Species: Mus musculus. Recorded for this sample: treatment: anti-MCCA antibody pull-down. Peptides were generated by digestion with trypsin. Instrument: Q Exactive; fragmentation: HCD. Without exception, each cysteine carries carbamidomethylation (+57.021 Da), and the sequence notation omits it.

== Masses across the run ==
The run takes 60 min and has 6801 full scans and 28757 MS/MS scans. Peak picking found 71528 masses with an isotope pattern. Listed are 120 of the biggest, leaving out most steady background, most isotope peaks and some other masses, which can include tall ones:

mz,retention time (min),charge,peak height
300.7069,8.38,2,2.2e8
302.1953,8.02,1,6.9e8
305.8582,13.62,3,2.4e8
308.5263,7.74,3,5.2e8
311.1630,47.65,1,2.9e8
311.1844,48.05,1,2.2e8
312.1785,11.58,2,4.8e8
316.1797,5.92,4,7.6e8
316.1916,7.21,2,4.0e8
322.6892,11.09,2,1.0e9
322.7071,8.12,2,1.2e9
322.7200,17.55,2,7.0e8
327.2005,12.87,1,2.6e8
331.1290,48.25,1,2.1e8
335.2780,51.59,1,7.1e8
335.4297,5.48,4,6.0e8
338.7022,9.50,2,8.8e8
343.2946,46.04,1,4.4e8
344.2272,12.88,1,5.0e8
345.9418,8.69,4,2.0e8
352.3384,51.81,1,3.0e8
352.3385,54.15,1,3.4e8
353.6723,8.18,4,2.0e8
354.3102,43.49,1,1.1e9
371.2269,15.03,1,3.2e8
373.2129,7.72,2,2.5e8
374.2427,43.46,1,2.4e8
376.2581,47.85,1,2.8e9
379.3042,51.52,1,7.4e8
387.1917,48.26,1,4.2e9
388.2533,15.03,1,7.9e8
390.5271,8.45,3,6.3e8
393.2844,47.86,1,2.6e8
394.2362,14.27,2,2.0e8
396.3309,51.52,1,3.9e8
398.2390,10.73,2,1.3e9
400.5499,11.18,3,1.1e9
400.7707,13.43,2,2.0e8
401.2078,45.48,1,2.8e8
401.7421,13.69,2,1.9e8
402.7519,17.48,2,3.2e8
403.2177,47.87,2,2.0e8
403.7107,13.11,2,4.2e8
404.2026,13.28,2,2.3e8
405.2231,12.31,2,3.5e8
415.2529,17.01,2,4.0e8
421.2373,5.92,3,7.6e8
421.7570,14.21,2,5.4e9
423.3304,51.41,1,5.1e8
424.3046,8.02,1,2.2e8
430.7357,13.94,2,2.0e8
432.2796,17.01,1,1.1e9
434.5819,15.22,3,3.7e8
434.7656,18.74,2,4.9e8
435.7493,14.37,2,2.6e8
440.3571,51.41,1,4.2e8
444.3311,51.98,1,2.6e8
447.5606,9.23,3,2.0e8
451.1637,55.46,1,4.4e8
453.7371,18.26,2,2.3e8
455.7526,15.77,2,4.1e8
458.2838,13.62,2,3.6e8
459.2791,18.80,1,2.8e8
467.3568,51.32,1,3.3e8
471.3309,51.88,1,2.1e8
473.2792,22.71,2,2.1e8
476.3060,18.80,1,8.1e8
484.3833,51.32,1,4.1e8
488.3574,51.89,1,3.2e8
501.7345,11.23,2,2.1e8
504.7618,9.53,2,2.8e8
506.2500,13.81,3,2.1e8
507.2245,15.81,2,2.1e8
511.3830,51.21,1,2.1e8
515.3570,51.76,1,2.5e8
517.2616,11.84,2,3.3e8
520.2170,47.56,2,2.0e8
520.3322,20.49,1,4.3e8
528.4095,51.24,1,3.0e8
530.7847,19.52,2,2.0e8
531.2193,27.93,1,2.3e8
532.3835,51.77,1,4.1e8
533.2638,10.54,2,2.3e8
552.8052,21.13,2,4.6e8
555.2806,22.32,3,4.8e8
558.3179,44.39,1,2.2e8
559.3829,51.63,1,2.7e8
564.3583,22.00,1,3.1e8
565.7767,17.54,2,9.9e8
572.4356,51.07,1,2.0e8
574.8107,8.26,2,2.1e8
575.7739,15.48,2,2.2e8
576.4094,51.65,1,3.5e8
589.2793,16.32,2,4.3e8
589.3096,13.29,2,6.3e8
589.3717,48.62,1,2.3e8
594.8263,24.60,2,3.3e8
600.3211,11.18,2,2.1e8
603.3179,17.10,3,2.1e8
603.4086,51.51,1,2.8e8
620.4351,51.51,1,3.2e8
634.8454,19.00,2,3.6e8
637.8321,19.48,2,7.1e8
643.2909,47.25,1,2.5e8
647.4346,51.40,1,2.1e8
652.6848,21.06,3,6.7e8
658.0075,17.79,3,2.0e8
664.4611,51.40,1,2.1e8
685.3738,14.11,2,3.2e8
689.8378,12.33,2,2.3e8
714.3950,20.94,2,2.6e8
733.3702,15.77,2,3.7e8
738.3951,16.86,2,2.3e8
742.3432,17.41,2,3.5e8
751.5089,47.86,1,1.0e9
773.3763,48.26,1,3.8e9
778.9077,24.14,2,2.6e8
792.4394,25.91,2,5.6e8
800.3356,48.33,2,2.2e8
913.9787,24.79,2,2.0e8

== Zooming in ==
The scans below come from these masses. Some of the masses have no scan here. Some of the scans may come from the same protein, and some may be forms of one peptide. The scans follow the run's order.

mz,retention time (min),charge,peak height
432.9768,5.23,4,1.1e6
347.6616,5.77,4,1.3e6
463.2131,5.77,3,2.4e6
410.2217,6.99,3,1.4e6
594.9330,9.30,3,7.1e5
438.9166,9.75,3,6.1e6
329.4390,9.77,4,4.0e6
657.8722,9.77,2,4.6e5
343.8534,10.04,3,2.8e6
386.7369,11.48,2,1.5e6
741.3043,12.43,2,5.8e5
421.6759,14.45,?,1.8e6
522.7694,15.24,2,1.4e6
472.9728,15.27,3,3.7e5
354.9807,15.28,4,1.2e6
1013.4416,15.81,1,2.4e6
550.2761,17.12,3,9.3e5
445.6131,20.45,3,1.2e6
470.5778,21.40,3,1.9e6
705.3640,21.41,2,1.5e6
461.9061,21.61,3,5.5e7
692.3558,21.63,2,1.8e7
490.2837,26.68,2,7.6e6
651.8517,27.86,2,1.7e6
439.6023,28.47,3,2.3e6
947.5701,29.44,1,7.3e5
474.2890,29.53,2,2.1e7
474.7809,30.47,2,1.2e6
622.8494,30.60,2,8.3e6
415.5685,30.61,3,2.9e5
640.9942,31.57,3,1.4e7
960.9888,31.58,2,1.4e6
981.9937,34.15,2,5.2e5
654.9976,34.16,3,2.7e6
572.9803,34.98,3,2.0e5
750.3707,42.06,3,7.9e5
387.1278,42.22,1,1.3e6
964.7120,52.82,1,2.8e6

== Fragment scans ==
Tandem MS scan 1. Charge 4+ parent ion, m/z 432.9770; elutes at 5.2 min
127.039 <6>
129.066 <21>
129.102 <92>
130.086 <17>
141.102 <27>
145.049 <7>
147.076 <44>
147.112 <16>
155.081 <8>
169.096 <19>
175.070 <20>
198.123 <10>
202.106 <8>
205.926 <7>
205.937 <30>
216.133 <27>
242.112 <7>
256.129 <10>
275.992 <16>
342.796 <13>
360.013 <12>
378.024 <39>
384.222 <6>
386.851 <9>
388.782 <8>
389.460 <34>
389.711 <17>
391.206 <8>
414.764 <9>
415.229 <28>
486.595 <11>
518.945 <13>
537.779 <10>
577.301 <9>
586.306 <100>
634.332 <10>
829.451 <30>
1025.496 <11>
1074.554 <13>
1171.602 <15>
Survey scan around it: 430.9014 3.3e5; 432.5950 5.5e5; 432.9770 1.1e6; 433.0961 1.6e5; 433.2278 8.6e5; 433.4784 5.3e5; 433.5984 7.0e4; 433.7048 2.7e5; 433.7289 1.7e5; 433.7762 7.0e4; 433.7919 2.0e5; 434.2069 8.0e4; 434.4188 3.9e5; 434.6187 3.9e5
Fragment annotation: 147.112 y1 +K | 829.451 y8 | 415.229 y8^2+ | 1074.554 y11 +GST | 537.779 y11^2+ | 1171.602 y12 +P | 586.306 y12^2+ | 391.206 y12^3+ | 486.595 y15^3+ +ASK | 518.945 y16^3+ +P | 389.460 y16^4+ | 175.070 b2 +SS | 129.102 y1-18 | 130.086 y1-17 | 577.301 y12-18^2+ | 147.076 a2 | 141.102 int PA-28 | 155.081 int PG | 169.096 int PA | 198.123 int SK-18 | 216.133 int SK | 242.112 int PGS | 256.129 int SPA | 384.222 int PASK | 389.711 y16^4+ isotope
Ranked matches:
1. SSPASKPGSTPSRPSSAK (confidence 90%)

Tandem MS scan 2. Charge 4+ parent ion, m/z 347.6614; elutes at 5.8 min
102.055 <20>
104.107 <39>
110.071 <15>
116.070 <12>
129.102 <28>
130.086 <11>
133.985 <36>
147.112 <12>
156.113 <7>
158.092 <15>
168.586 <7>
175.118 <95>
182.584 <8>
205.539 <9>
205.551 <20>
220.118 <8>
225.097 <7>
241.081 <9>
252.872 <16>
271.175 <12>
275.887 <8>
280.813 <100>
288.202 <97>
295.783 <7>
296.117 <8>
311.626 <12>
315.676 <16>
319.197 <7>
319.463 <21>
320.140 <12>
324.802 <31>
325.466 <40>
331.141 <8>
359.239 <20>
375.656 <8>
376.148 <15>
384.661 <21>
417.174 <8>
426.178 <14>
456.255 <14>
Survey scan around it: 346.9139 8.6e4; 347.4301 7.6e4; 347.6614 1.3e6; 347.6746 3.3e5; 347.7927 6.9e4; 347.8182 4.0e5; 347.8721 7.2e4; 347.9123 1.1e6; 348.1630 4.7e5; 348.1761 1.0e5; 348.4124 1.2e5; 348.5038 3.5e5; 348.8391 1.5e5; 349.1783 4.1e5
Fragment annotation: 175.118 y1 +R | 288.202 y2 +L | 359.239 y3 +A | 320.140 b5^2+ | 384.661 b6^2+ +E | 158.092 y1-17 | 271.175 y2-17 | 456.255 y4-17 | 182.584 b3-17^2+ | 311.626 b5-17^2+ | 375.656 b6-18^2+ | 376.148 b6-17^2+ | 102.055 E immonium | 110.071 H immonium
Ranked matches:
1. KN(deam)HEEEM(ox)NALR (confidence 90%)

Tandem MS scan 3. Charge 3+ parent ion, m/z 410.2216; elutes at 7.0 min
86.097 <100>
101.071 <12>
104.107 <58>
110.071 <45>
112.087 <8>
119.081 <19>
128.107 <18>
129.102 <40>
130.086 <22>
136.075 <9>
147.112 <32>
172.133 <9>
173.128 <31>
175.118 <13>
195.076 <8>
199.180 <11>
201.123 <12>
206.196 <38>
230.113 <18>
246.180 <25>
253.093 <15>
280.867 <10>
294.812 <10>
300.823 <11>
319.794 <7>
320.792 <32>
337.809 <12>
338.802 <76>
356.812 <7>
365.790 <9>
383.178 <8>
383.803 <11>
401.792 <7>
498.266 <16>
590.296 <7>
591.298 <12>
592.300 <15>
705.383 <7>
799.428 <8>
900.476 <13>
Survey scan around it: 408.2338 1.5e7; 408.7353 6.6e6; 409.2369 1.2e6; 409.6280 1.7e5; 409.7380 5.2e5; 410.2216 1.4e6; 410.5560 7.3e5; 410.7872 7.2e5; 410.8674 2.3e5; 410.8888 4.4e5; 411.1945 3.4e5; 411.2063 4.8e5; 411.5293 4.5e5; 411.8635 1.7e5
Fragment annotation: 147.112 y1 +K | 246.180 y2 +V | 498.266 y4 +HD | 799.428 y7 +STI | 900.476 y8 +T | 201.123 b2 +VT | 129.102 y1-18 | 130.086 y1-17 | 173.128 a2 | 86.097 L/I immonium | 101.071 Q immonium | 110.071 H immonium
Ranked matches:
1. VTQTSTIHDVK (confidence 99%)

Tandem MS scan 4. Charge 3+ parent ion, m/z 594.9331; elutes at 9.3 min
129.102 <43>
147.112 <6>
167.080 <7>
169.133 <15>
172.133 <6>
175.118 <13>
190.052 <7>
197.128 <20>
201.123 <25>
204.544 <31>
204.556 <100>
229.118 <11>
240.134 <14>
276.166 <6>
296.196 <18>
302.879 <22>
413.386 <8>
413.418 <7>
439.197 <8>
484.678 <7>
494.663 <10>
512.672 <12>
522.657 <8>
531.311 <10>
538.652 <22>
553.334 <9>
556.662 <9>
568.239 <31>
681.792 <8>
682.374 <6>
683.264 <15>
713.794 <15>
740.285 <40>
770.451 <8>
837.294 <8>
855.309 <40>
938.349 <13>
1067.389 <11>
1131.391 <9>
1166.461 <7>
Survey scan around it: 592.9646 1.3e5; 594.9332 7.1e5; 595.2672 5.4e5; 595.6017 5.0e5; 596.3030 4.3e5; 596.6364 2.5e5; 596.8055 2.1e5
Fragment annotation: 175.118 y1 +R | 276.166 y2 +T | 439.197 y3 +M(diox) | 568.239 y4 +E | 683.264 y5 +D | 740.285 y6 +G | 855.309 y7 +D | 1131.391 y9 +EM(ox) | 713.794 y12^2+ +PVV | 229.118 b2 +VE | 553.334 b5 +KPV | 837.294 y7-18 | 938.349 y8-64 | 1067.389 y9-64 | 1166.461 y10-64 | 681.792 y12-64^2+ | 201.123 a2 | 296.196 int PVV
Ranked matches:
1. VEKPVVEM(ox)DGDEM(diox)TR (confidence 90%)

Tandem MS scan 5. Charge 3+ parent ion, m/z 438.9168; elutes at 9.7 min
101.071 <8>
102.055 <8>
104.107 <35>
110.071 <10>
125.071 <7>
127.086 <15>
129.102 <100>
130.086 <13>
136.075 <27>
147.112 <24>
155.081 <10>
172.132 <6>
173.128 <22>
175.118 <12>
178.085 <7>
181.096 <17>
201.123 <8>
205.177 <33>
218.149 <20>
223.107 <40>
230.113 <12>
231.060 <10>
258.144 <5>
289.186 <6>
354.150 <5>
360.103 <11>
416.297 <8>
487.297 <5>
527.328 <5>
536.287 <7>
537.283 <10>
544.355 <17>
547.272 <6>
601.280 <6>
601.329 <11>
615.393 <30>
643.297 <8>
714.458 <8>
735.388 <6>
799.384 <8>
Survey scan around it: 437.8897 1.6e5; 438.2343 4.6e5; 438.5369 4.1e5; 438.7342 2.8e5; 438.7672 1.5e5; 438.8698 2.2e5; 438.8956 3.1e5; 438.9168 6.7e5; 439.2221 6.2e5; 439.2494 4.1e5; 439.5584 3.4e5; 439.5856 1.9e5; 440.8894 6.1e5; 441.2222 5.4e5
Fragment annotation: 147.112 y1 +K | 416.297 y3 +LR | 544.355 y4 +Q | 615.393 y5 +A | 714.458 y6 +V | 537.283 y9^2+ +DDE | 601.329 y10^2+ +K | 601.280 b5 | 129.102 y1-18 | 130.086 y1-17 | 527.328 y4-17 | 360.103 int DDE | 101.071 Q immonium | 102.055 E immonium
Ranked matches:
1. LKDDEVAQLRK (confidence 99%)

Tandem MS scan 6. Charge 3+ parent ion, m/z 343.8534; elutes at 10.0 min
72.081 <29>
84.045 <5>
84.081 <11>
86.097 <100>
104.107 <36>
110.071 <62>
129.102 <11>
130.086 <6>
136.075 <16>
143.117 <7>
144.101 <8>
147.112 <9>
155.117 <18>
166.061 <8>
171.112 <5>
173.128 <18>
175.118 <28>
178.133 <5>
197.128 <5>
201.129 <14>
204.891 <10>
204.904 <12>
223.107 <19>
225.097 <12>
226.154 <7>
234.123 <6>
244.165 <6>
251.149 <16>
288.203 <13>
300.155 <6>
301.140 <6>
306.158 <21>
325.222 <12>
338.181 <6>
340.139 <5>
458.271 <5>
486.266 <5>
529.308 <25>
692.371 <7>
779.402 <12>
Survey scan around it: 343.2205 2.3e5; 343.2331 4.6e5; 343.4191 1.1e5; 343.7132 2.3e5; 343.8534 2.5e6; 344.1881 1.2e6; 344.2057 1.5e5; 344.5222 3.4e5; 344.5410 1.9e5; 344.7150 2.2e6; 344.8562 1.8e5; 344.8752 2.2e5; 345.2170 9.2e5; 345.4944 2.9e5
Fragment annotation: 175.118 y1 +R | 288.203 y2 +I | 458.271 y4 +T(-h2o)S | 529.308 y5 +A | 692.371 y6 +Y | 779.402 y7 +S | 306.158 y8^3+ +H | 251.149 b2 +LH | 338.181 b3 +S | 225.097 int HS | 86.097 L/I immonium | 110.071 H immonium | 136.075 Y immonium
Ranked matches:
1. LHSYAT(-h2o)SIR (confidence 45%)
2. LHSYATS(-h2o)IR (confidence 45%)
Localization is not certain.

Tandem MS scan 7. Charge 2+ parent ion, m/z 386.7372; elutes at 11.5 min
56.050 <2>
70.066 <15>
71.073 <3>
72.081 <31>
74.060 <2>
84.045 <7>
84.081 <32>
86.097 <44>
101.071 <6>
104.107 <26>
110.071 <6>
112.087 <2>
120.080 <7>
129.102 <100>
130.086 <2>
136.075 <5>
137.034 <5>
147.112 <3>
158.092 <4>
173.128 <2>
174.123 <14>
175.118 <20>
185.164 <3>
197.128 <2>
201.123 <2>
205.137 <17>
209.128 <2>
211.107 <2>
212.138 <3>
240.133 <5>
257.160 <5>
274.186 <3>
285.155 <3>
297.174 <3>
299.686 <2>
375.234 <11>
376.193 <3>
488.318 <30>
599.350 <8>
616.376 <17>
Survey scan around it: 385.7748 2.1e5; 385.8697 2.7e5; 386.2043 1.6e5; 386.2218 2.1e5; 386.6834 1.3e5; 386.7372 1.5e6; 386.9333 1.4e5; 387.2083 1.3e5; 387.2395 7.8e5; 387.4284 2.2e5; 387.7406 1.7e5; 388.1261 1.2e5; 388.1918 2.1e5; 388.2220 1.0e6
Fragment annotation: no ion series assigned
Ranked matches: no peptide assigned

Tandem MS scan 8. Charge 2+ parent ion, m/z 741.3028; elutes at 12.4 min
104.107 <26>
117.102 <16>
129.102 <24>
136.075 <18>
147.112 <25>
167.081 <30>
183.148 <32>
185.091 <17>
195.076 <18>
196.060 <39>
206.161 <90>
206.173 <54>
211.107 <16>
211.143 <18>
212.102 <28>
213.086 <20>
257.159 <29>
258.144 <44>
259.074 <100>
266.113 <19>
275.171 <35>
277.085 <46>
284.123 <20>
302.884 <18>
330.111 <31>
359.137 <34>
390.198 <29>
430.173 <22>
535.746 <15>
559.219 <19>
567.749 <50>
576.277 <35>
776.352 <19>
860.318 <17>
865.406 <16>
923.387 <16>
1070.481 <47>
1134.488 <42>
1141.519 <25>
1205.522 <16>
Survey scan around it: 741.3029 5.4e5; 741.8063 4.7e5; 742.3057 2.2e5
Fragment annotation: 147.112 y1 +K | 275.171 y2 +Q | 390.198 y3 +D | 576.277 y4 +W | 776.352 y6 +AE | 923.387 y7 +M(ox) | 1134.488 y9 +PN | 567.749 y9^2+ | 1205.522 y10 +A | 277.085 b2 +EM(ox) | 559.219 b5 +APN | 129.102 y1-18 | 257.159 y2-18 | 258.144 y2-17 | 535.746 y9-64^2+ | 1141.519 y10-64 | 213.086 b2-64 | 259.074 b2-18 | 284.123 b3-64 | 330.111 b3-18 | 212.102 int PN | 359.137 int PNM(ox) | 430.173 int WDQ
Ranked matches:
1. EM(ox)APNM(ox)AEWDQK (confidence 99%)

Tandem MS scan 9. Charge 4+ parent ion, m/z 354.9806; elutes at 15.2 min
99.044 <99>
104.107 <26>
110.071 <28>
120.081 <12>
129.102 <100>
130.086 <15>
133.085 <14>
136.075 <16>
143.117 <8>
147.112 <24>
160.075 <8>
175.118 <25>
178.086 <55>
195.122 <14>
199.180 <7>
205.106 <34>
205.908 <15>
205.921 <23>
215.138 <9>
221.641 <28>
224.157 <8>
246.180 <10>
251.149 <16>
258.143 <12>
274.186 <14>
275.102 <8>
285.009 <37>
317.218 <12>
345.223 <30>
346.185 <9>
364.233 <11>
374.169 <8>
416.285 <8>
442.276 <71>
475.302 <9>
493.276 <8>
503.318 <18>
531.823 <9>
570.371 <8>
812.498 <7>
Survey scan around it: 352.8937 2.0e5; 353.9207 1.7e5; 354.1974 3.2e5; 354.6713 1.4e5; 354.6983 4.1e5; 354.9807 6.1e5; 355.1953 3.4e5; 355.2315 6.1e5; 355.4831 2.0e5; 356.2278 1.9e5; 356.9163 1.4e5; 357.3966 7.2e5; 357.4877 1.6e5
Fragment annotation: 175.118 y1 +R | 274.186 y2 +V | 345.223 y3 +A | 442.276 y4 +P | 221.641 y4^2+ | 570.371 y5 +K | 812.498 y7 +EI | 531.823 y9^2+ +HL | 475.302 b4-17 | 364.233 int LIH | 493.276 int IHLE | 110.071 H immonium
Ranked matches:
1. KLIHLEIKPAVR (confidence 99%)

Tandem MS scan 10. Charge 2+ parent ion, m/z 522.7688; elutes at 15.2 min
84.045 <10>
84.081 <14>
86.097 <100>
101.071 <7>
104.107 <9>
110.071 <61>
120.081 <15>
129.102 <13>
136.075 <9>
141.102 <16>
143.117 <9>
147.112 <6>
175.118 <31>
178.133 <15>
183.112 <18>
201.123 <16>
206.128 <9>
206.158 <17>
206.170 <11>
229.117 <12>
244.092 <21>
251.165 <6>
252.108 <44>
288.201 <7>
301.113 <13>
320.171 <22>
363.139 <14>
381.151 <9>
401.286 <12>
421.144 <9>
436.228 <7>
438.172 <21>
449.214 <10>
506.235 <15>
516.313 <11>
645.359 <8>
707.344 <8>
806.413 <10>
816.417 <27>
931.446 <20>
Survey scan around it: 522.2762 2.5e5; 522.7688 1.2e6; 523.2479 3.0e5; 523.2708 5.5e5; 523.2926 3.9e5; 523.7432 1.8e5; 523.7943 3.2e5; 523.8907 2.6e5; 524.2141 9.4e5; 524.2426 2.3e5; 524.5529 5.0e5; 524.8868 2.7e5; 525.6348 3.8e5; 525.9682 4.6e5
Fragment annotation: 175.118 y1 +R | 288.201 y2 +I | 401.286 y3 +L | 516.313 y4 +D | 645.359 y5 +Q(deam) | 816.417 y7 +GN | 931.446 y8 +D | 229.117 b2 +LD | 201.123 a2 | 301.113 int GNQ(deam) | 86.097 L/I immonium
Ranked matches:
1. LDGNQ(deam)DLIR (confidence 95%)
2. LDGN(deam)QDLIR (confidence 5%)
Localization is not certain.

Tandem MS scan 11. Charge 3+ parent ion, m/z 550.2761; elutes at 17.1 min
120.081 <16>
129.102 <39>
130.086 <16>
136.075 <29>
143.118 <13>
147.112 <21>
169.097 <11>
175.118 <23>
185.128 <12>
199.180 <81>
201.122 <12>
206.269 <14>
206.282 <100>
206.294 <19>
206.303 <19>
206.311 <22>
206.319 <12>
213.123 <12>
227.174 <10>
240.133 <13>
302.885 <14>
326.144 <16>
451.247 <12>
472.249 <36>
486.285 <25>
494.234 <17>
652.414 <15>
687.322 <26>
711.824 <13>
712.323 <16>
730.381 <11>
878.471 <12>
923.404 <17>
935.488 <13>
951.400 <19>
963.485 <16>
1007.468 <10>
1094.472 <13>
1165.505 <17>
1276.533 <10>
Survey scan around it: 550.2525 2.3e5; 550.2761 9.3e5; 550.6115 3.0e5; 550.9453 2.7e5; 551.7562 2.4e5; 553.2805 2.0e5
Fragment annotation: 147.112 y1 +K | 472.249 y4 +PNN | 1094.472 y10 | 1165.505 y11 +A | 711.824 y14^2+ +ASV | 227.174 b2 +LI | 1007.468 b10 | 129.102 y1-18 | 130.086 y1-17 | 199.180 a2 | 326.144 int PNN | 712.323 y14^2+ isotope
Ranked matches:
1. LIASVADDEAAVPNNK, carrying a sodium ion in place of a proton (+21.982 Da) at an undetermined site (confidence 40%)

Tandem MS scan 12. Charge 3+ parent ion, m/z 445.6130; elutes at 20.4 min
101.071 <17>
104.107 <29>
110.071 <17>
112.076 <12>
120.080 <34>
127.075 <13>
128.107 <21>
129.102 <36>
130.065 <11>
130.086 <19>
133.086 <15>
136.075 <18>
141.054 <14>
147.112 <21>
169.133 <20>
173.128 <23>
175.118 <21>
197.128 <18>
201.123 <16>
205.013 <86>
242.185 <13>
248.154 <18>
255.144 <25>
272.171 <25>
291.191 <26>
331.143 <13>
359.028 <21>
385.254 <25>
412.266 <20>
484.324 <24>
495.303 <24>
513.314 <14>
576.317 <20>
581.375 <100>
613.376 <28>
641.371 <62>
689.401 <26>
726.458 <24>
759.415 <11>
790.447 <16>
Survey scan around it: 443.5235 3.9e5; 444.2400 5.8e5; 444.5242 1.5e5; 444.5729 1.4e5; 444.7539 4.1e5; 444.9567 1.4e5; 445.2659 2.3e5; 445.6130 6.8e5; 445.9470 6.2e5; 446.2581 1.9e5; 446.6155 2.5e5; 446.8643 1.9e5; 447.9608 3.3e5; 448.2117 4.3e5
Fragment annotation: 175.118 y1 +R | 272.171 y2 +P | 385.254 y3 +I | 484.324 y4 +V | 581.375 y5 +P | 291.191 y5^2+ | 412.266 b4 | 513.314 b5 +T | 641.371 b6 +Q | 255.144 y2-17 | 495.303 b5-18 | 248.154 b5-18^2+ | 613.376 a6 | 101.071 Q immonium
Ranked matches:
1. RALATQLPVIPR (confidence 99%)

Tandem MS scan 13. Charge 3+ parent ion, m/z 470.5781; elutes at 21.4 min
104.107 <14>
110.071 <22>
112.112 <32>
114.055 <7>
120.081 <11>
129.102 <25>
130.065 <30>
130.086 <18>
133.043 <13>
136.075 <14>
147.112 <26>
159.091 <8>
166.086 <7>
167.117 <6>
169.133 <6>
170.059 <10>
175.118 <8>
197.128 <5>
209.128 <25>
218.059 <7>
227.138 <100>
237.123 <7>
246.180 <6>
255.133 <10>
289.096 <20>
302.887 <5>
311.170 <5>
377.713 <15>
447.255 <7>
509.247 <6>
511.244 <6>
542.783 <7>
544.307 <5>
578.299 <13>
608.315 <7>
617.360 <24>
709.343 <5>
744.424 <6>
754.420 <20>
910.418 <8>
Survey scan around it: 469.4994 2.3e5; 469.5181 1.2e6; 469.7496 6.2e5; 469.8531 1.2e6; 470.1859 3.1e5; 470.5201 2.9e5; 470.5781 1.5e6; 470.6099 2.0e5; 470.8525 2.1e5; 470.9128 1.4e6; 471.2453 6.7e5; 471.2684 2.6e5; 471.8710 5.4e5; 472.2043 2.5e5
Fragment annotation: 147.112 y1 +K | 246.180 y2 +V | 447.255 y4 +SN | 617.360 y6 +GL | 754.420 y7 +H | 377.713 y7^2+ | 542.783 y10^2+ +GCI | 578.299 y11^2+ +A | 255.133 b2 +(+26)-DL | 129.102 y1-18 | 130.086 y1-17 | 237.123 b2-18 | 114.055 a1 | 227.138 a2 | 218.059 int GC | 289.096 int AGC | 110.071 H immonium | 133.043 C(cam) immonium
Ranked matches:
1. (+26)-DLAGCIHGLSNVK (confidence 85%)

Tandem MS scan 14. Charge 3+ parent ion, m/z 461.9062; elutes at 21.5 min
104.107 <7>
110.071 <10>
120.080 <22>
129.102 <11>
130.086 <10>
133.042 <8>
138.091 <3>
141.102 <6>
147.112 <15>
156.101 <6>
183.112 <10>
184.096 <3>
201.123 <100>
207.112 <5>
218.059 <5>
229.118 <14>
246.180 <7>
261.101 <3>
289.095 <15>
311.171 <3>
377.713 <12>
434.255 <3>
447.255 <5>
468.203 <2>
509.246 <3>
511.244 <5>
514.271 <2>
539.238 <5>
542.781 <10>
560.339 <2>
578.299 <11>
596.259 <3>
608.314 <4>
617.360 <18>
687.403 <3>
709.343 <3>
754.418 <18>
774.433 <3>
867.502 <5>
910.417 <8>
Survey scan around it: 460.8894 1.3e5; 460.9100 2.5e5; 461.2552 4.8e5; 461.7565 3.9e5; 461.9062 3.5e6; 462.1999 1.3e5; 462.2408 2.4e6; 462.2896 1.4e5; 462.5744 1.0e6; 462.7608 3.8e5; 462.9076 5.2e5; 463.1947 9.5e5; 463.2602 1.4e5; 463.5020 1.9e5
Against scan 13, this peptide measures about 26.02 Da lighter. Shared peaks include scan 13's y1, y2, y4, y6, y7, y7^2+, y10^2+ and y11^2+. Shifted by that mass: scan 13's b2 to 229.118.
Fragment annotation: 147.112 y1 +K | 246.180 y2 +V | 447.255 y4 +SN | 560.339 y5 +L | 617.360 y6 +G | 754.418 y7 +H | 377.713 y7^2+ | 867.502 y8 +I | 434.255 y8^2+ | 514.271 y9^2+ +C | 542.781 y10^2+ +G | 578.299 y11^2+ +A | 229.118 b2 +DL | 129.102 y1-18 | 130.086 y1-17 | 201.123 a2 | 218.059 int GC | 289.095 int AGC | 468.203 int GCIH | 110.071 H immonium | 133.042 C(cam) immonium
Ranked matches:
1. DLAGCIHGLSNVK (confidence 99%)

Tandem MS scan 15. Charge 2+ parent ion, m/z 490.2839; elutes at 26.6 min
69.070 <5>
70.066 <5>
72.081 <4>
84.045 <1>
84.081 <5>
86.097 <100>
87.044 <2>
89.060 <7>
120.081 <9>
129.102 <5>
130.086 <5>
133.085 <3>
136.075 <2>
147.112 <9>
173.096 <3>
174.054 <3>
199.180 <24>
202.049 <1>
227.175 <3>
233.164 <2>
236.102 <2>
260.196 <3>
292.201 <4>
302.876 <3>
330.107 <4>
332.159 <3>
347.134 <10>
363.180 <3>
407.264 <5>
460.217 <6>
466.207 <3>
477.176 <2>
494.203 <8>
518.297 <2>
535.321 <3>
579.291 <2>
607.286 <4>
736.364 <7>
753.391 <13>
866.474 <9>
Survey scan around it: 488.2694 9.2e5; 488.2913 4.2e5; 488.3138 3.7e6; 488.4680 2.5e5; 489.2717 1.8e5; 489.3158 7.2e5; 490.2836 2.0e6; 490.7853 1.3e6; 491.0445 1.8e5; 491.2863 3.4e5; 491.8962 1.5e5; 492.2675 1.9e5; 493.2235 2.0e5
Fragment annotation: 147.112 y1 +K | 260.196 y2 +I | 407.264 y3 +F | 535.321 y4 +Q | 753.391 y5 +W(diox) | 866.474 y6 +I | 227.175 b2 +II | 129.102 y1-18 | 130.086 y1-17 | 518.297 y4-17 | 736.364 y5-17 | 199.180 a2 | 332.159 int IW(diox) | 347.134 int W(diox)Q | 460.217 int IW(diox)Q | 494.203 int W(diox)QF | 607.286 int IW(diox)QF | 84.045 Q-17 immonium | 84.081 K-17 immonium | 86.097 L/I immonium | 120.081 F immonium
Ranked matches:
1. IIW(diox)QFIK (confidence 90%)

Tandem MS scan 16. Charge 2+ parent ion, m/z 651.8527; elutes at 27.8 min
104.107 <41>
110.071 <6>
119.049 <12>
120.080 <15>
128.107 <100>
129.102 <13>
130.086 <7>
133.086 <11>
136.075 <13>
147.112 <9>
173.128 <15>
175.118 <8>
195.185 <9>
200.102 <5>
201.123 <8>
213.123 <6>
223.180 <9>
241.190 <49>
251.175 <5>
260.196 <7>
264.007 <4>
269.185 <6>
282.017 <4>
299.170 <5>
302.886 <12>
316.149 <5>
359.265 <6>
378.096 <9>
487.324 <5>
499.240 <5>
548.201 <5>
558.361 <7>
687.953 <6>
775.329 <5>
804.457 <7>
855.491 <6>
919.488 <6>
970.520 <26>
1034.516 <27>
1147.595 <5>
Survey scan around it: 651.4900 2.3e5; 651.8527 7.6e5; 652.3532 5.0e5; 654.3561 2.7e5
Fragment annotation: 147.112 y1 +K | 260.196 y2 +L | 359.265 y3 +V | 487.324 y4 +Q | 558.361 y5 +A | 804.457 y7 +M(ox)V | 919.488 y8 +D | 1034.516 y9 +D | 1147.595 y10 +I | 269.185 b2 +(ac)-LI | 499.240 b4 +DD | 129.102 y1-18 | 130.086 y1-17 | 855.491 y8-64 | 970.520 y9-64 | 251.175 b2-18 | 128.107 a1 | 241.190 a2 | 200.102 int AQ | 299.170 int VAQ | 378.096 int DDM(ox)
Ranked matches:
1. (ac)-LIDDM(ox)VAQVLK (confidence 85%)

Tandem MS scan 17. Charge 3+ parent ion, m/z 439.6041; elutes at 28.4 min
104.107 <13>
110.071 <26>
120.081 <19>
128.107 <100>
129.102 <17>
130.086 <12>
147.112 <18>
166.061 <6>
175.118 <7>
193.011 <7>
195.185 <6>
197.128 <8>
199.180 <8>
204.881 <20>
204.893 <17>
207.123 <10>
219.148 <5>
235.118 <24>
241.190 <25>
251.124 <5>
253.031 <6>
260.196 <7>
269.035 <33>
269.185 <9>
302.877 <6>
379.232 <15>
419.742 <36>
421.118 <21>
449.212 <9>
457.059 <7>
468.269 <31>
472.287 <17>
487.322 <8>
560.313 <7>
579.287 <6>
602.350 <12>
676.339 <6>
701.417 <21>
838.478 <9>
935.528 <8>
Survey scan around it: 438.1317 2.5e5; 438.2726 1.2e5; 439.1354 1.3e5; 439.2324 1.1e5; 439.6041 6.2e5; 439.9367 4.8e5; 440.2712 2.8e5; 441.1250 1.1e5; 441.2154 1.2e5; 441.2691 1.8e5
Fragment annotation: 147.112 y1 +K | 260.196 y2 +L | 487.322 y4 +VQ | 602.350 y5 +D | 701.417 y6 +V | 838.478 y7 +H | 419.742 y7^2+ | 935.528 y8 +P | 468.269 y8^2+ | 269.185 b2 +(ac)-LI | 129.102 y1-18 | 130.086 y1-17 | 128.107 a1 | 241.190 a2 | 207.123 int PH-28 | 235.118 int PH | 449.212 int PHVD | 676.339 int PHVDVQ | 110.071 H immonium
Ranked matches:
1. (ac)-LILPHVDVQLK (confidence 85%)

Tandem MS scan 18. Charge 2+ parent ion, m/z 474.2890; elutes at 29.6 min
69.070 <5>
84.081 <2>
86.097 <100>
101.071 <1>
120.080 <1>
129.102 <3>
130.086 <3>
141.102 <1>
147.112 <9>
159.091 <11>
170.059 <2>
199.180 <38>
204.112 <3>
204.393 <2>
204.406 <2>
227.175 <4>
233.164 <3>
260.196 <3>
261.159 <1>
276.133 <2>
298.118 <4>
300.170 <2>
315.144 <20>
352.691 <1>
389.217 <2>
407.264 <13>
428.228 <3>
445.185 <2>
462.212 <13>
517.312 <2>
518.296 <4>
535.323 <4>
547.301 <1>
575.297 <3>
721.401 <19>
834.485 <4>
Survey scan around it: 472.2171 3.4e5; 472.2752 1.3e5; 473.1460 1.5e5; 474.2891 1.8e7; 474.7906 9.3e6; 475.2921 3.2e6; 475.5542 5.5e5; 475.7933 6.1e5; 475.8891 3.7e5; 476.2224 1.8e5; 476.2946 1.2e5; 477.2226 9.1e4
Relative to scan 15, this peptide measures about 31.99 Da lighter. The peaks in common include scan 15's b2, y1, y2, y3 and y4. Shifted by that mass: scan 15's y5 to 721.401, y6 to 834.485.
Fragment annotation: 147.112 y1 +K | 260.196 y2 +I | 407.264 y3 +F | 535.323 y4 +Q | 721.401 y5 +W | 834.485 y6 +I | 227.175 b2 +II | 129.102 y1-18 | 130.086 y1-17 | 517.312 y4-18 | 518.296 y4-17 | 352.691 y5-17^2+ | 199.180 a2 | 233.164 int FI-28 | 261.159 int FI | 276.133 int QF | 300.170 int IW | 315.144 int WQ | 389.217 int QFI | 428.228 int IWQ | 462.212 int WQF | 575.297 int IWQF | 84.081 K-17 immonium | 86.097 L/I immonium | 101.071 Q immonium | 120.080 F immonium | 159.091 W immonium
Ranked matches:
1. IIWQFIK (confidence 99%)

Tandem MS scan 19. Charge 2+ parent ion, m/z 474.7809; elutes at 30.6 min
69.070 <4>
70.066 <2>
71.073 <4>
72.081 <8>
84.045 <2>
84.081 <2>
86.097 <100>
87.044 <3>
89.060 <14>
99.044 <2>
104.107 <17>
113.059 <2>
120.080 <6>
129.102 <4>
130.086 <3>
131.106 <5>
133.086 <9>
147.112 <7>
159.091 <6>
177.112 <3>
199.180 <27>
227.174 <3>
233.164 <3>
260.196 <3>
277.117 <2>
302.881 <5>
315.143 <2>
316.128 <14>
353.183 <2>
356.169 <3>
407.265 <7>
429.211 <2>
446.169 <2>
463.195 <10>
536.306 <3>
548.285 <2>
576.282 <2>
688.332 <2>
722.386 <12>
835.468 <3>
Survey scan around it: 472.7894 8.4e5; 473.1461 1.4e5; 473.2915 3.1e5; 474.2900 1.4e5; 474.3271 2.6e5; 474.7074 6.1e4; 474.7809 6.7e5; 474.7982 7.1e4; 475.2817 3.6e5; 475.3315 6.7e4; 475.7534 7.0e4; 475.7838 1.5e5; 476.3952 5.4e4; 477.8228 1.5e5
Relative to scan 18, the neutral mass is about 0.98 Da heavier. Recurring here: scan 18's b2, y1, y2 and y3. Shifted by that mass: scan 18's y4 to 536.306, y5 to 722.386, y6 to 835.468.
Fragment annotation: 147.112 y1 +K | 260.196 y2 +I | 407.265 y3 +F | 536.306 y4 +Q(deam) | 722.386 y5 +W | 835.468 y6 +I | 227.174 b2 +II | 129.102 y1-18 | 130.086 y1-17 | 353.183 y5-17^2+ | 199.180 a2 | 277.117 int Q(deam)F | 316.128 int WQ(deam) | 429.211 int IWQ(deam) | 463.195 int WQ(deam)F | 576.282 int IWQ(deam)F | 84.081 K-17 immonium | 86.097 L/I immonium | 120.080 F immonium | 159.091 W immonium
Ranked matches:
1. IIWQ(deam)FIK (confidence 99%)

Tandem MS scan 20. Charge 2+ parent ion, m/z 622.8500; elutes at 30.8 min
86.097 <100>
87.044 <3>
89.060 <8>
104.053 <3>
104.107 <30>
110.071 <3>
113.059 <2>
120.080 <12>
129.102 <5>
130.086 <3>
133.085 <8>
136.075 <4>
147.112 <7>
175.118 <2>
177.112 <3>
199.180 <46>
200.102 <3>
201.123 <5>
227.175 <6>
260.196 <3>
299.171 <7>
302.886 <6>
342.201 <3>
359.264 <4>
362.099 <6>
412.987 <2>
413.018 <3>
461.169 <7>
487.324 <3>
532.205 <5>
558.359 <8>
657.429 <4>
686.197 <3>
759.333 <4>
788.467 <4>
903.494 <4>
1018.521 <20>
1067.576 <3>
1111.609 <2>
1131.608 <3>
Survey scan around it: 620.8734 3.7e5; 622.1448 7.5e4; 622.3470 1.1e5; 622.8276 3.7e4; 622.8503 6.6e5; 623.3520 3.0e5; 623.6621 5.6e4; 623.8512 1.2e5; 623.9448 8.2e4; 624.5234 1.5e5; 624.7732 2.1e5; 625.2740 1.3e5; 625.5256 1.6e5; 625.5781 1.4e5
Compared with scan 16, the neutral mass is about 58.01 Da lighter. Shared peaks include that scan's y1, y2, y3, y4 and y5.
Fragment annotation: 147.112 y1 +K | 260.196 y2 +L | 359.264 y3 +V | 487.324 y4 +Q | 558.359 y5 +A | 657.429 y6 +V | 788.467 y7 +M | 903.494 y8 +D | 1018.521 y9 +D | 1131.608 y10 +I | 227.175 b2 +LI | 342.201 b3 +D | 129.102 y1-18 | 130.086 y1-17 | 199.180 a2 | 200.102 int AQ | 299.171 int VAQ | 362.099 int DDM | 461.169 int DDMV | 86.097 L/I immonium | 104.053 M immonium
Ranked matches:
1. LIDDMVAQVLK (confidence 99%)

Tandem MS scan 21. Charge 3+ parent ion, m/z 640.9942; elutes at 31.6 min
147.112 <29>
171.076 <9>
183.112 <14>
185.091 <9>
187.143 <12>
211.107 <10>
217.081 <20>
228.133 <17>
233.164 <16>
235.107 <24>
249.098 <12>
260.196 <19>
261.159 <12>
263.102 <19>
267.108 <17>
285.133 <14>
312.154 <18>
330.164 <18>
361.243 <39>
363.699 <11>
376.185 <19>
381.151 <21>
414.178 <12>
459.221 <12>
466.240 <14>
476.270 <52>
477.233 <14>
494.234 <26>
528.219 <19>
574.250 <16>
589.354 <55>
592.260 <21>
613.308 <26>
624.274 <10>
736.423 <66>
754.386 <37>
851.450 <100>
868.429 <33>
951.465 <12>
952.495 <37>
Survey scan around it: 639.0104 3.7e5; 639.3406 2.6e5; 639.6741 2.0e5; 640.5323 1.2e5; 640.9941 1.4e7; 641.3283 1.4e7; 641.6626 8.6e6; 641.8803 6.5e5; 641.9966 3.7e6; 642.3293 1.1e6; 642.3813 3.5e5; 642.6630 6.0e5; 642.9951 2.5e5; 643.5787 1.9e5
Fragment annotation: 147.112 y1 +K | 260.196 y2 +I | 361.243 y3 +T | 476.270 y4 +D | 589.354 y5 +L | 736.423 y6 +F | 851.450 y7 +D | 952.495 y8 +T | 228.133 b2 +LN | 494.234 b4 +EH | 754.386 b6 +FL | 868.429 b7 +N | 211.107 b2-17 | 624.274 b5-17 | 951.465 b8-18 | 466.240 a4 | 217.081 int TD | 233.164 int FL-28 | 235.107 int DF-28 | 249.098 int EH-18 | 261.159 int FL | 263.102 int DF | 267.108 int EH | 285.133 int HF | 312.154 int LDT-18 | 330.164 int LDT | 376.185 int DFL | 381.151 int NEH | 414.178 int EHF | 477.233 int TDFL | 528.219 int NEHF
Ranked matches:
1. LNEHFLNTTDFLDTIK (confidence 99%)

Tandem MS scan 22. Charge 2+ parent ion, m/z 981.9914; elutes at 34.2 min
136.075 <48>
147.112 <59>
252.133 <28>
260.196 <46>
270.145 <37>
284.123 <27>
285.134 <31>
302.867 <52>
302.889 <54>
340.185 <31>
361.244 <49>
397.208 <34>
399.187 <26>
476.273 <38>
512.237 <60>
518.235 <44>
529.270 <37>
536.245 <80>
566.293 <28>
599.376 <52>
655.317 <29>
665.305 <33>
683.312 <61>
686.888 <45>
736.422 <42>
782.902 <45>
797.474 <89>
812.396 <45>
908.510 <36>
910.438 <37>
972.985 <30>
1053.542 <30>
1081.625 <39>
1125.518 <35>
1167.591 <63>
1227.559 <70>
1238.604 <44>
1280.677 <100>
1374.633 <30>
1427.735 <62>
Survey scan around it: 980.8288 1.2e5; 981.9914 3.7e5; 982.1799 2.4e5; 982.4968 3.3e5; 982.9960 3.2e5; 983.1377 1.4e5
Compared with scan 21, this peptide measures about 42.01 Da heavier. Recurring here: scan 21's y1, y2, y3, y4 and y6. Moved by the same mass: scan 21's b2 to 270.145, b4 to 536.245, b7 to 910.438.
Fragment annotation: 147.112 y1 +K | 260.196 y2 +I | 361.244 y3 +T | 476.273 y4 +D | 736.422 y6 +FL | 1053.542 y9 +TTD | 1167.591 y10 +N | 1280.677 y11 +L | 1427.735 y12 +F | 782.902 y13^2+ +H | 270.145 b2 +(ac)-LN | 399.187 b3 +E | 536.245 b4 +H | 683.312 b5 +F | 910.438 b7 +LN | 1227.559 b10 +TTD | 1374.633 b11 +F | 252.133 b2-18 | 518.235 b4-18 | 665.305 b5-18 | 655.317 a5 | 972.985 parent-18^2+ | 285.134 int HF
Ranked matches:
1. (ac)-LNEHFLNTTDFLDTIK (confidence 85%)

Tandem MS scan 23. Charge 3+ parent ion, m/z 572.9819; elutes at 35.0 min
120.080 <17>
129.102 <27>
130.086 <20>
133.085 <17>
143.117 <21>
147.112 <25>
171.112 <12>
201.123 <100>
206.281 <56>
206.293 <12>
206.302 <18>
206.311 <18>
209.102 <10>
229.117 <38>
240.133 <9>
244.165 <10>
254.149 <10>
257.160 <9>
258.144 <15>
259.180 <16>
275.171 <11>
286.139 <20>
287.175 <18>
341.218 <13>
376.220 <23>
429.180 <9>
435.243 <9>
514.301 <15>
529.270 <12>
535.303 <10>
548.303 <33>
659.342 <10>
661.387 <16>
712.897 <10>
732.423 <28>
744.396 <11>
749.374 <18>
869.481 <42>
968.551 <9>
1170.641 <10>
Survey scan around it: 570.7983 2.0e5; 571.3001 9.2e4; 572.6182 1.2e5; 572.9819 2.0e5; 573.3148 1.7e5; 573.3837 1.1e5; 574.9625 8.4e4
Fragment annotation: 749.374 y7 | 659.342 y13^2+ | 287.175 b2 +(+26)-LF | 514.301 b5 +IGG | 968.551 b9 | 259.180 a2 | 120.080 F immonium
Ranked matches:
1. (+26)-LFIGGLNVQTSESGLR (confidence 40%)
2. LSPETKDHAVHLIQK isolated at M+1 (confidence 10%)
Another sequence also explains some of the peaks.

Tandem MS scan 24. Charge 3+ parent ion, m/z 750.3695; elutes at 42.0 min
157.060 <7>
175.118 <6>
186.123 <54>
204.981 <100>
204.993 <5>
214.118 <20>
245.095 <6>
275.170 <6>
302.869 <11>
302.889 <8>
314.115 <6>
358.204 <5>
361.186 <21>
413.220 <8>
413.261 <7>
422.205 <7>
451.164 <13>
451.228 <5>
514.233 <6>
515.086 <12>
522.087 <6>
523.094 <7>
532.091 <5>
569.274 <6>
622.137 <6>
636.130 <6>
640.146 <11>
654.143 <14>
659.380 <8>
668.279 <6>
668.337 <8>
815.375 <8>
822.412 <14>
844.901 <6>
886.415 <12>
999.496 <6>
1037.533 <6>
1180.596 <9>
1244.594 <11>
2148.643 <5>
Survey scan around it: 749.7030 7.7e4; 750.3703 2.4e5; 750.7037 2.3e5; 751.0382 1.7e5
Fragment annotation: 275.170 y3 +GAK | 815.375 y7 | 886.415 y8 +A | 999.496 y9 +L | 1244.594 y12 +SSA | 844.901 y16^2+ | 214.118 b2 +NV | 361.186 b3 +F | 186.123 a2
Ranked matches:
1. NVFLSPM(ox)SISSALAMVFM(diox)GAK (confidence 20%)
2. NVFLSPM(ox)SISSALAM(diox)VFMGAK (confidence 15%)
Localization is not certain.

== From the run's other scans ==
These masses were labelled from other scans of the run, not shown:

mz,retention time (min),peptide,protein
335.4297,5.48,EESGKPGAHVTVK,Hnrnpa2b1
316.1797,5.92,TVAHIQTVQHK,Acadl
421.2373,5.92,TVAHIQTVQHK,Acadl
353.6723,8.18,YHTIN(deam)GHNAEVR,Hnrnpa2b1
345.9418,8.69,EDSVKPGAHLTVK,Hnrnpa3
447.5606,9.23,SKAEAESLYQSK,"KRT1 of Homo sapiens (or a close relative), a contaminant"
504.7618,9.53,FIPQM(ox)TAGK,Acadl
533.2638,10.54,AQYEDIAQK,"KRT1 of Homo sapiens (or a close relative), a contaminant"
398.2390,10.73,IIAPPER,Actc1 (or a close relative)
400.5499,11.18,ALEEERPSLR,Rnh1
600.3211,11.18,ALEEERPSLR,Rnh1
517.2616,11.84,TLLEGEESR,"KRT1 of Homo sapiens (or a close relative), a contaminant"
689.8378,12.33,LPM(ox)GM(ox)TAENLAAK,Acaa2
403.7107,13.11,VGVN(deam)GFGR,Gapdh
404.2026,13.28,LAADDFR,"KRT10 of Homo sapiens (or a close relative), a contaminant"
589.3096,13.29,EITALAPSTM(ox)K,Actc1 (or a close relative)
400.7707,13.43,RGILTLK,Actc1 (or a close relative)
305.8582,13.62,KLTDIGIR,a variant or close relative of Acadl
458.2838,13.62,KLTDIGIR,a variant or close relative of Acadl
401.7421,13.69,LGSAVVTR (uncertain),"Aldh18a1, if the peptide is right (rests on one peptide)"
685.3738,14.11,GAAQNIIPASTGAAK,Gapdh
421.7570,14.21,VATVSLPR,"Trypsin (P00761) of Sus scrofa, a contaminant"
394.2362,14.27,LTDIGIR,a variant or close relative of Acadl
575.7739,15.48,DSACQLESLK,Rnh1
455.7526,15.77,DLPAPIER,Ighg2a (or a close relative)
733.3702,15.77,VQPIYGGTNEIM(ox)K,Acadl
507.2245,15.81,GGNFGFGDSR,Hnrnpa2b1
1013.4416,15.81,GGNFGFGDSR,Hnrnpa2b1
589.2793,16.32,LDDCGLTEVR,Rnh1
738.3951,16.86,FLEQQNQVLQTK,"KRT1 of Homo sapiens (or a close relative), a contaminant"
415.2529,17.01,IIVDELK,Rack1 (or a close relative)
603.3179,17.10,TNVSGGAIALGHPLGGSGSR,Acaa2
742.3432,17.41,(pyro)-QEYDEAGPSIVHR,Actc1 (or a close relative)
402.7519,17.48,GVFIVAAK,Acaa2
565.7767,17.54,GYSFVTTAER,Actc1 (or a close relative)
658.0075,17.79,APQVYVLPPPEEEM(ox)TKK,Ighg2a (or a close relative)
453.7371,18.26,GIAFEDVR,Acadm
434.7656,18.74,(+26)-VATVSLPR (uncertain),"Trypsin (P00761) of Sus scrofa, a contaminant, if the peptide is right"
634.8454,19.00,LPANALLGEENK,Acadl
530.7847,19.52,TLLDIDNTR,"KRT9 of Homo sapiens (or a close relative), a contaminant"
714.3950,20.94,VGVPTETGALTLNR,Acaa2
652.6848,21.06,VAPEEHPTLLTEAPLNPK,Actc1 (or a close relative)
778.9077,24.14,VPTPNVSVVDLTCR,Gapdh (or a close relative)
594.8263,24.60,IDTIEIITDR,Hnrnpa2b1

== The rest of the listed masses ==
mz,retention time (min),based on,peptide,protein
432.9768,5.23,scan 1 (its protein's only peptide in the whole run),SSPASKPGSTPSRPSSAK,Mapre2 (rests on one peptide)
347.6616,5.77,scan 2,KN(deam)HEEEM(ox)NALR,"KRT14 of Homo sapiens (or a close relative), a contaminant"
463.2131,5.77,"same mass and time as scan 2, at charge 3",KN(deam)HEEEM(ox)NALR,"KRT14 of Homo sapiens (or a close relative), a contaminant"
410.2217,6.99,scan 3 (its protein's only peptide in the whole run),VTQTSTIHDVK,Tecrl (rests on one peptide)
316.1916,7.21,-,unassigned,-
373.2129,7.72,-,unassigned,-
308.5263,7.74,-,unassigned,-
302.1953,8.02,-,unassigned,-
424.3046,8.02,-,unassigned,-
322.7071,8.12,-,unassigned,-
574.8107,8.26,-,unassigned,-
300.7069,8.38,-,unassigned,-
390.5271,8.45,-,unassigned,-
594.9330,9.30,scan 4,VEKPVVEM(ox)DGDEM(diox)TR,Idh2
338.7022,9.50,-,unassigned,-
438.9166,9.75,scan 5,LKDDEVAQLRK,Ldhb
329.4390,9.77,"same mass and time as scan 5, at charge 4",LKDDEVAQLRK,Ldhb
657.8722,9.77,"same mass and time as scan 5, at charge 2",LKDDEVAQLRK,Ldhb
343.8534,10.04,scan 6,LHSYAT(-h2o)SIR (site uncertain),Idh3g
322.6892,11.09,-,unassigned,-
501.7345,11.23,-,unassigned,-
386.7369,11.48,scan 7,unassigned,-
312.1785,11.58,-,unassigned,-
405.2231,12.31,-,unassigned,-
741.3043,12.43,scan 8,EM(ox)APNM(ox)AEWDQK,Acad8
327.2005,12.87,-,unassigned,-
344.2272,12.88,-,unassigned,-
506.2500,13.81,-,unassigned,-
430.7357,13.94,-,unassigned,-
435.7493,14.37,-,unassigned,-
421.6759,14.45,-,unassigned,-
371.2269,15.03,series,"likely a PEG-type polymer or detergent, one of a series 44.026 Da apart in neutral mass",-
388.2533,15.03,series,"likely a PEG-type polymer or detergent, one of a series 44.026 Da apart in neutral mass",-
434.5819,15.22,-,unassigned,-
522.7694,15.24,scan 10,LDGNQ(deam)DLIR (site uncertain),Idh2
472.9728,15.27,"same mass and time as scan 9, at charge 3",KLIHLEIKPAVR,Map2k2
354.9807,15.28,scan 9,KLIHLEIKPAVR,Map2k2
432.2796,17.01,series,"likely a PEG-type polymer or detergent, one of a series 44.026 Da apart in neutral mass",-
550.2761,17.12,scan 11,LIASVADDEAAVPNNK with a sodium ion in place of a proton (+21.982 Da) (unlocalised) (only a guess),"Ldhb, if the peptide is right"
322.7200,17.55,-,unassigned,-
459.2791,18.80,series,"likely a PEG-type polymer or detergent, one of a series 44.026 Da apart in neutral mass",-
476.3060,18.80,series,"likely a PEG-type polymer or detergent, one of a series 44.026 Da apart in neutral mass",-
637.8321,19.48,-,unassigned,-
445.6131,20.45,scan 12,RALATQLPVIPR,Fahd2a
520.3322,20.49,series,"likely a PEG-type polymer or detergent, one of a series 44.026 Da apart in neutral mass",-
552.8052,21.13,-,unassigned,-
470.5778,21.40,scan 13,(+26)-DLAGCIHGLSNVK,Idh2
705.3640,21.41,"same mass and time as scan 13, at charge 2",(+26)-DLAGCIHGLSNVK,Idh2
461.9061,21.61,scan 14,DLAGCIHGLSNVK,Idh2
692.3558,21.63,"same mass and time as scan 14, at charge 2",DLAGCIHGLSNVK,Idh2
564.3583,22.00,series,"likely a PEG-type polymer or detergent, one of a series 44.026 Da apart in neutral mass",-
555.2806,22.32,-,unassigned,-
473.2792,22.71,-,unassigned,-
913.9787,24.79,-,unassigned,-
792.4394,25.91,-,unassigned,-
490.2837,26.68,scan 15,IIW(diox)QFIK,Idh2 (or a close relative)
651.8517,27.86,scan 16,(ac)-LIDDM(ox)VAQVLK,Idh2
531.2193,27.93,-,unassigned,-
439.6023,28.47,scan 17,(ac)-LILPHVDVQLK,Idh2
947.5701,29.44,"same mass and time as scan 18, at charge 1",IIWQFIK,Idh2 (or a close relative)
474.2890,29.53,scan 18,IIWQFIK,Idh2 (or a close relative)
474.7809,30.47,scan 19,IIWQ(deam)FIK,Idh2 (or a close relative)
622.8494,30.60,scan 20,LIDDMVAQVLK,Idh2
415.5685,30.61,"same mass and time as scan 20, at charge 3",LIDDMVAQVLK,Idh2
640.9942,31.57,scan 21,LNEHFLNTTDFLDTIK,Idh2
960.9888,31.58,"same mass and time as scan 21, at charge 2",LNEHFLNTTDFLDTIK,Idh2
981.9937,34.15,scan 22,(ac)-LNEHFLNTTDFLDTIK,Idh2
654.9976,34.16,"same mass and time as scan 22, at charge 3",(ac)-LNEHFLNTTDFLDTIK,Idh2
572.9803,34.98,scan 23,(+26)-LFIGGLNVQTSESGLR (only a guess),"Hnrnpa0, if the peptide is right"
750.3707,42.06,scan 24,NVFLSPM(ox)SISSALAMVFM(diox)GAK (only a guess),"Serpinb6, if the peptide is right"
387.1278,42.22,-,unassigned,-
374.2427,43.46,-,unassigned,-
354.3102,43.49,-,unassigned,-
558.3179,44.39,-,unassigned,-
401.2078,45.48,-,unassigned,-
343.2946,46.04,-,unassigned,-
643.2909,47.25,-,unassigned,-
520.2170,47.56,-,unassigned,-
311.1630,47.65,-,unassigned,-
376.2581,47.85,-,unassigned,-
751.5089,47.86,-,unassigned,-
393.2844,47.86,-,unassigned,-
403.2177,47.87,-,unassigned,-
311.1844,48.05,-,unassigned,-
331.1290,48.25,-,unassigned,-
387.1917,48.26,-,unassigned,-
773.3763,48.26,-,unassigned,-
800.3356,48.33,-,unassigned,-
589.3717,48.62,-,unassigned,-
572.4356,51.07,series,"likely a PEG-type polymer or detergent, one of a series 44.026 Da apart in neutral mass",-
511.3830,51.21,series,"likely a PEG-type polymer or detergent, one of a series 44.026 Da apart in neutral mass",-
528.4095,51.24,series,"likely a PEG-type polymer or detergent, one of a series 44.026 Da apart in neutral mass",-
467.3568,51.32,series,"likely a PEG-type polymer or detergent, one of a series 44.026 Da apart in neutral mass",-
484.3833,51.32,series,"likely a PEG-type polymer or detergent, one of a series 44.026 Da apart in neutral mass",-
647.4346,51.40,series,"likely a PEG-type polymer or detergent, one of a series 44.026 Da apart in neutral mass",-
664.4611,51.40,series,"likely a PEG-type polymer or detergent, one of a series 44.026 Da apart in neutral mass",-
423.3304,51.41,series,"likely a PEG-type polymer or detergent, one of a series 44.026 Da apart in neutral mass",-
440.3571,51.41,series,"likely a PEG-type polymer or detergent, one of a series 44.026 Da apart in neutral mass",-
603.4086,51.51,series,"likely a PEG-type polymer or detergent, one of a series 44.026 Da apart in neutral mass",-
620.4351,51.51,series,"likely a PEG-type polymer or detergent, one of a series 44.026 Da apart in neutral mass",-
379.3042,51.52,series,"likely a PEG-type polymer or detergent, one of a series 44.026 Da apart in neutral mass",-
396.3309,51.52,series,"likely a PEG-type polymer or detergent, one of a series 44.026 Da apart in neutral mass",-
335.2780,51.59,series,"likely a PEG-type polymer or detergent, one of a series 44.026 Da apart in neutral mass",-
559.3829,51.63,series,"likely a PEG-type polymer or detergent, one of a series 44.026 Da apart in neutral mass",-
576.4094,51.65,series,"likely a PEG-type polymer or detergent, one of a series 44.026 Da apart in neutral mass",-
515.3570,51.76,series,"likely a PEG-type polymer or detergent, one of a series 44.026 Da apart in neutral mass",-
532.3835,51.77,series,"likely a PEG-type polymer or detergent, one of a series 44.026 Da apart in neutral mass",-
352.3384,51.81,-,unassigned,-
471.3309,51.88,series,"likely a PEG-type polymer or detergent, one of a series 44.026 Da apart in neutral mass",-
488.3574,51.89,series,"likely a PEG-type polymer or detergent, one of a series 44.026 Da apart in neutral mass",-
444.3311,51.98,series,"likely a PEG-type polymer or detergent, one of a series 44.026 Da apart in neutral mass",-
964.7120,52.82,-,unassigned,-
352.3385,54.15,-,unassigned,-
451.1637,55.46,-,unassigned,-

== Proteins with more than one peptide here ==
- Scans 4, 10, 13, 14, 15, 16, 17, 18, 19, 20, 21 and 22: 7 peptides of Isocitrate dehydrogenase [NADP], mitochondrial (Idh2, P54071). These scans cover residues 46-67, 70-80, 289-299, 385-393 and 414-442 of its 452 residues. 1 of the peptides could also come from a close relative.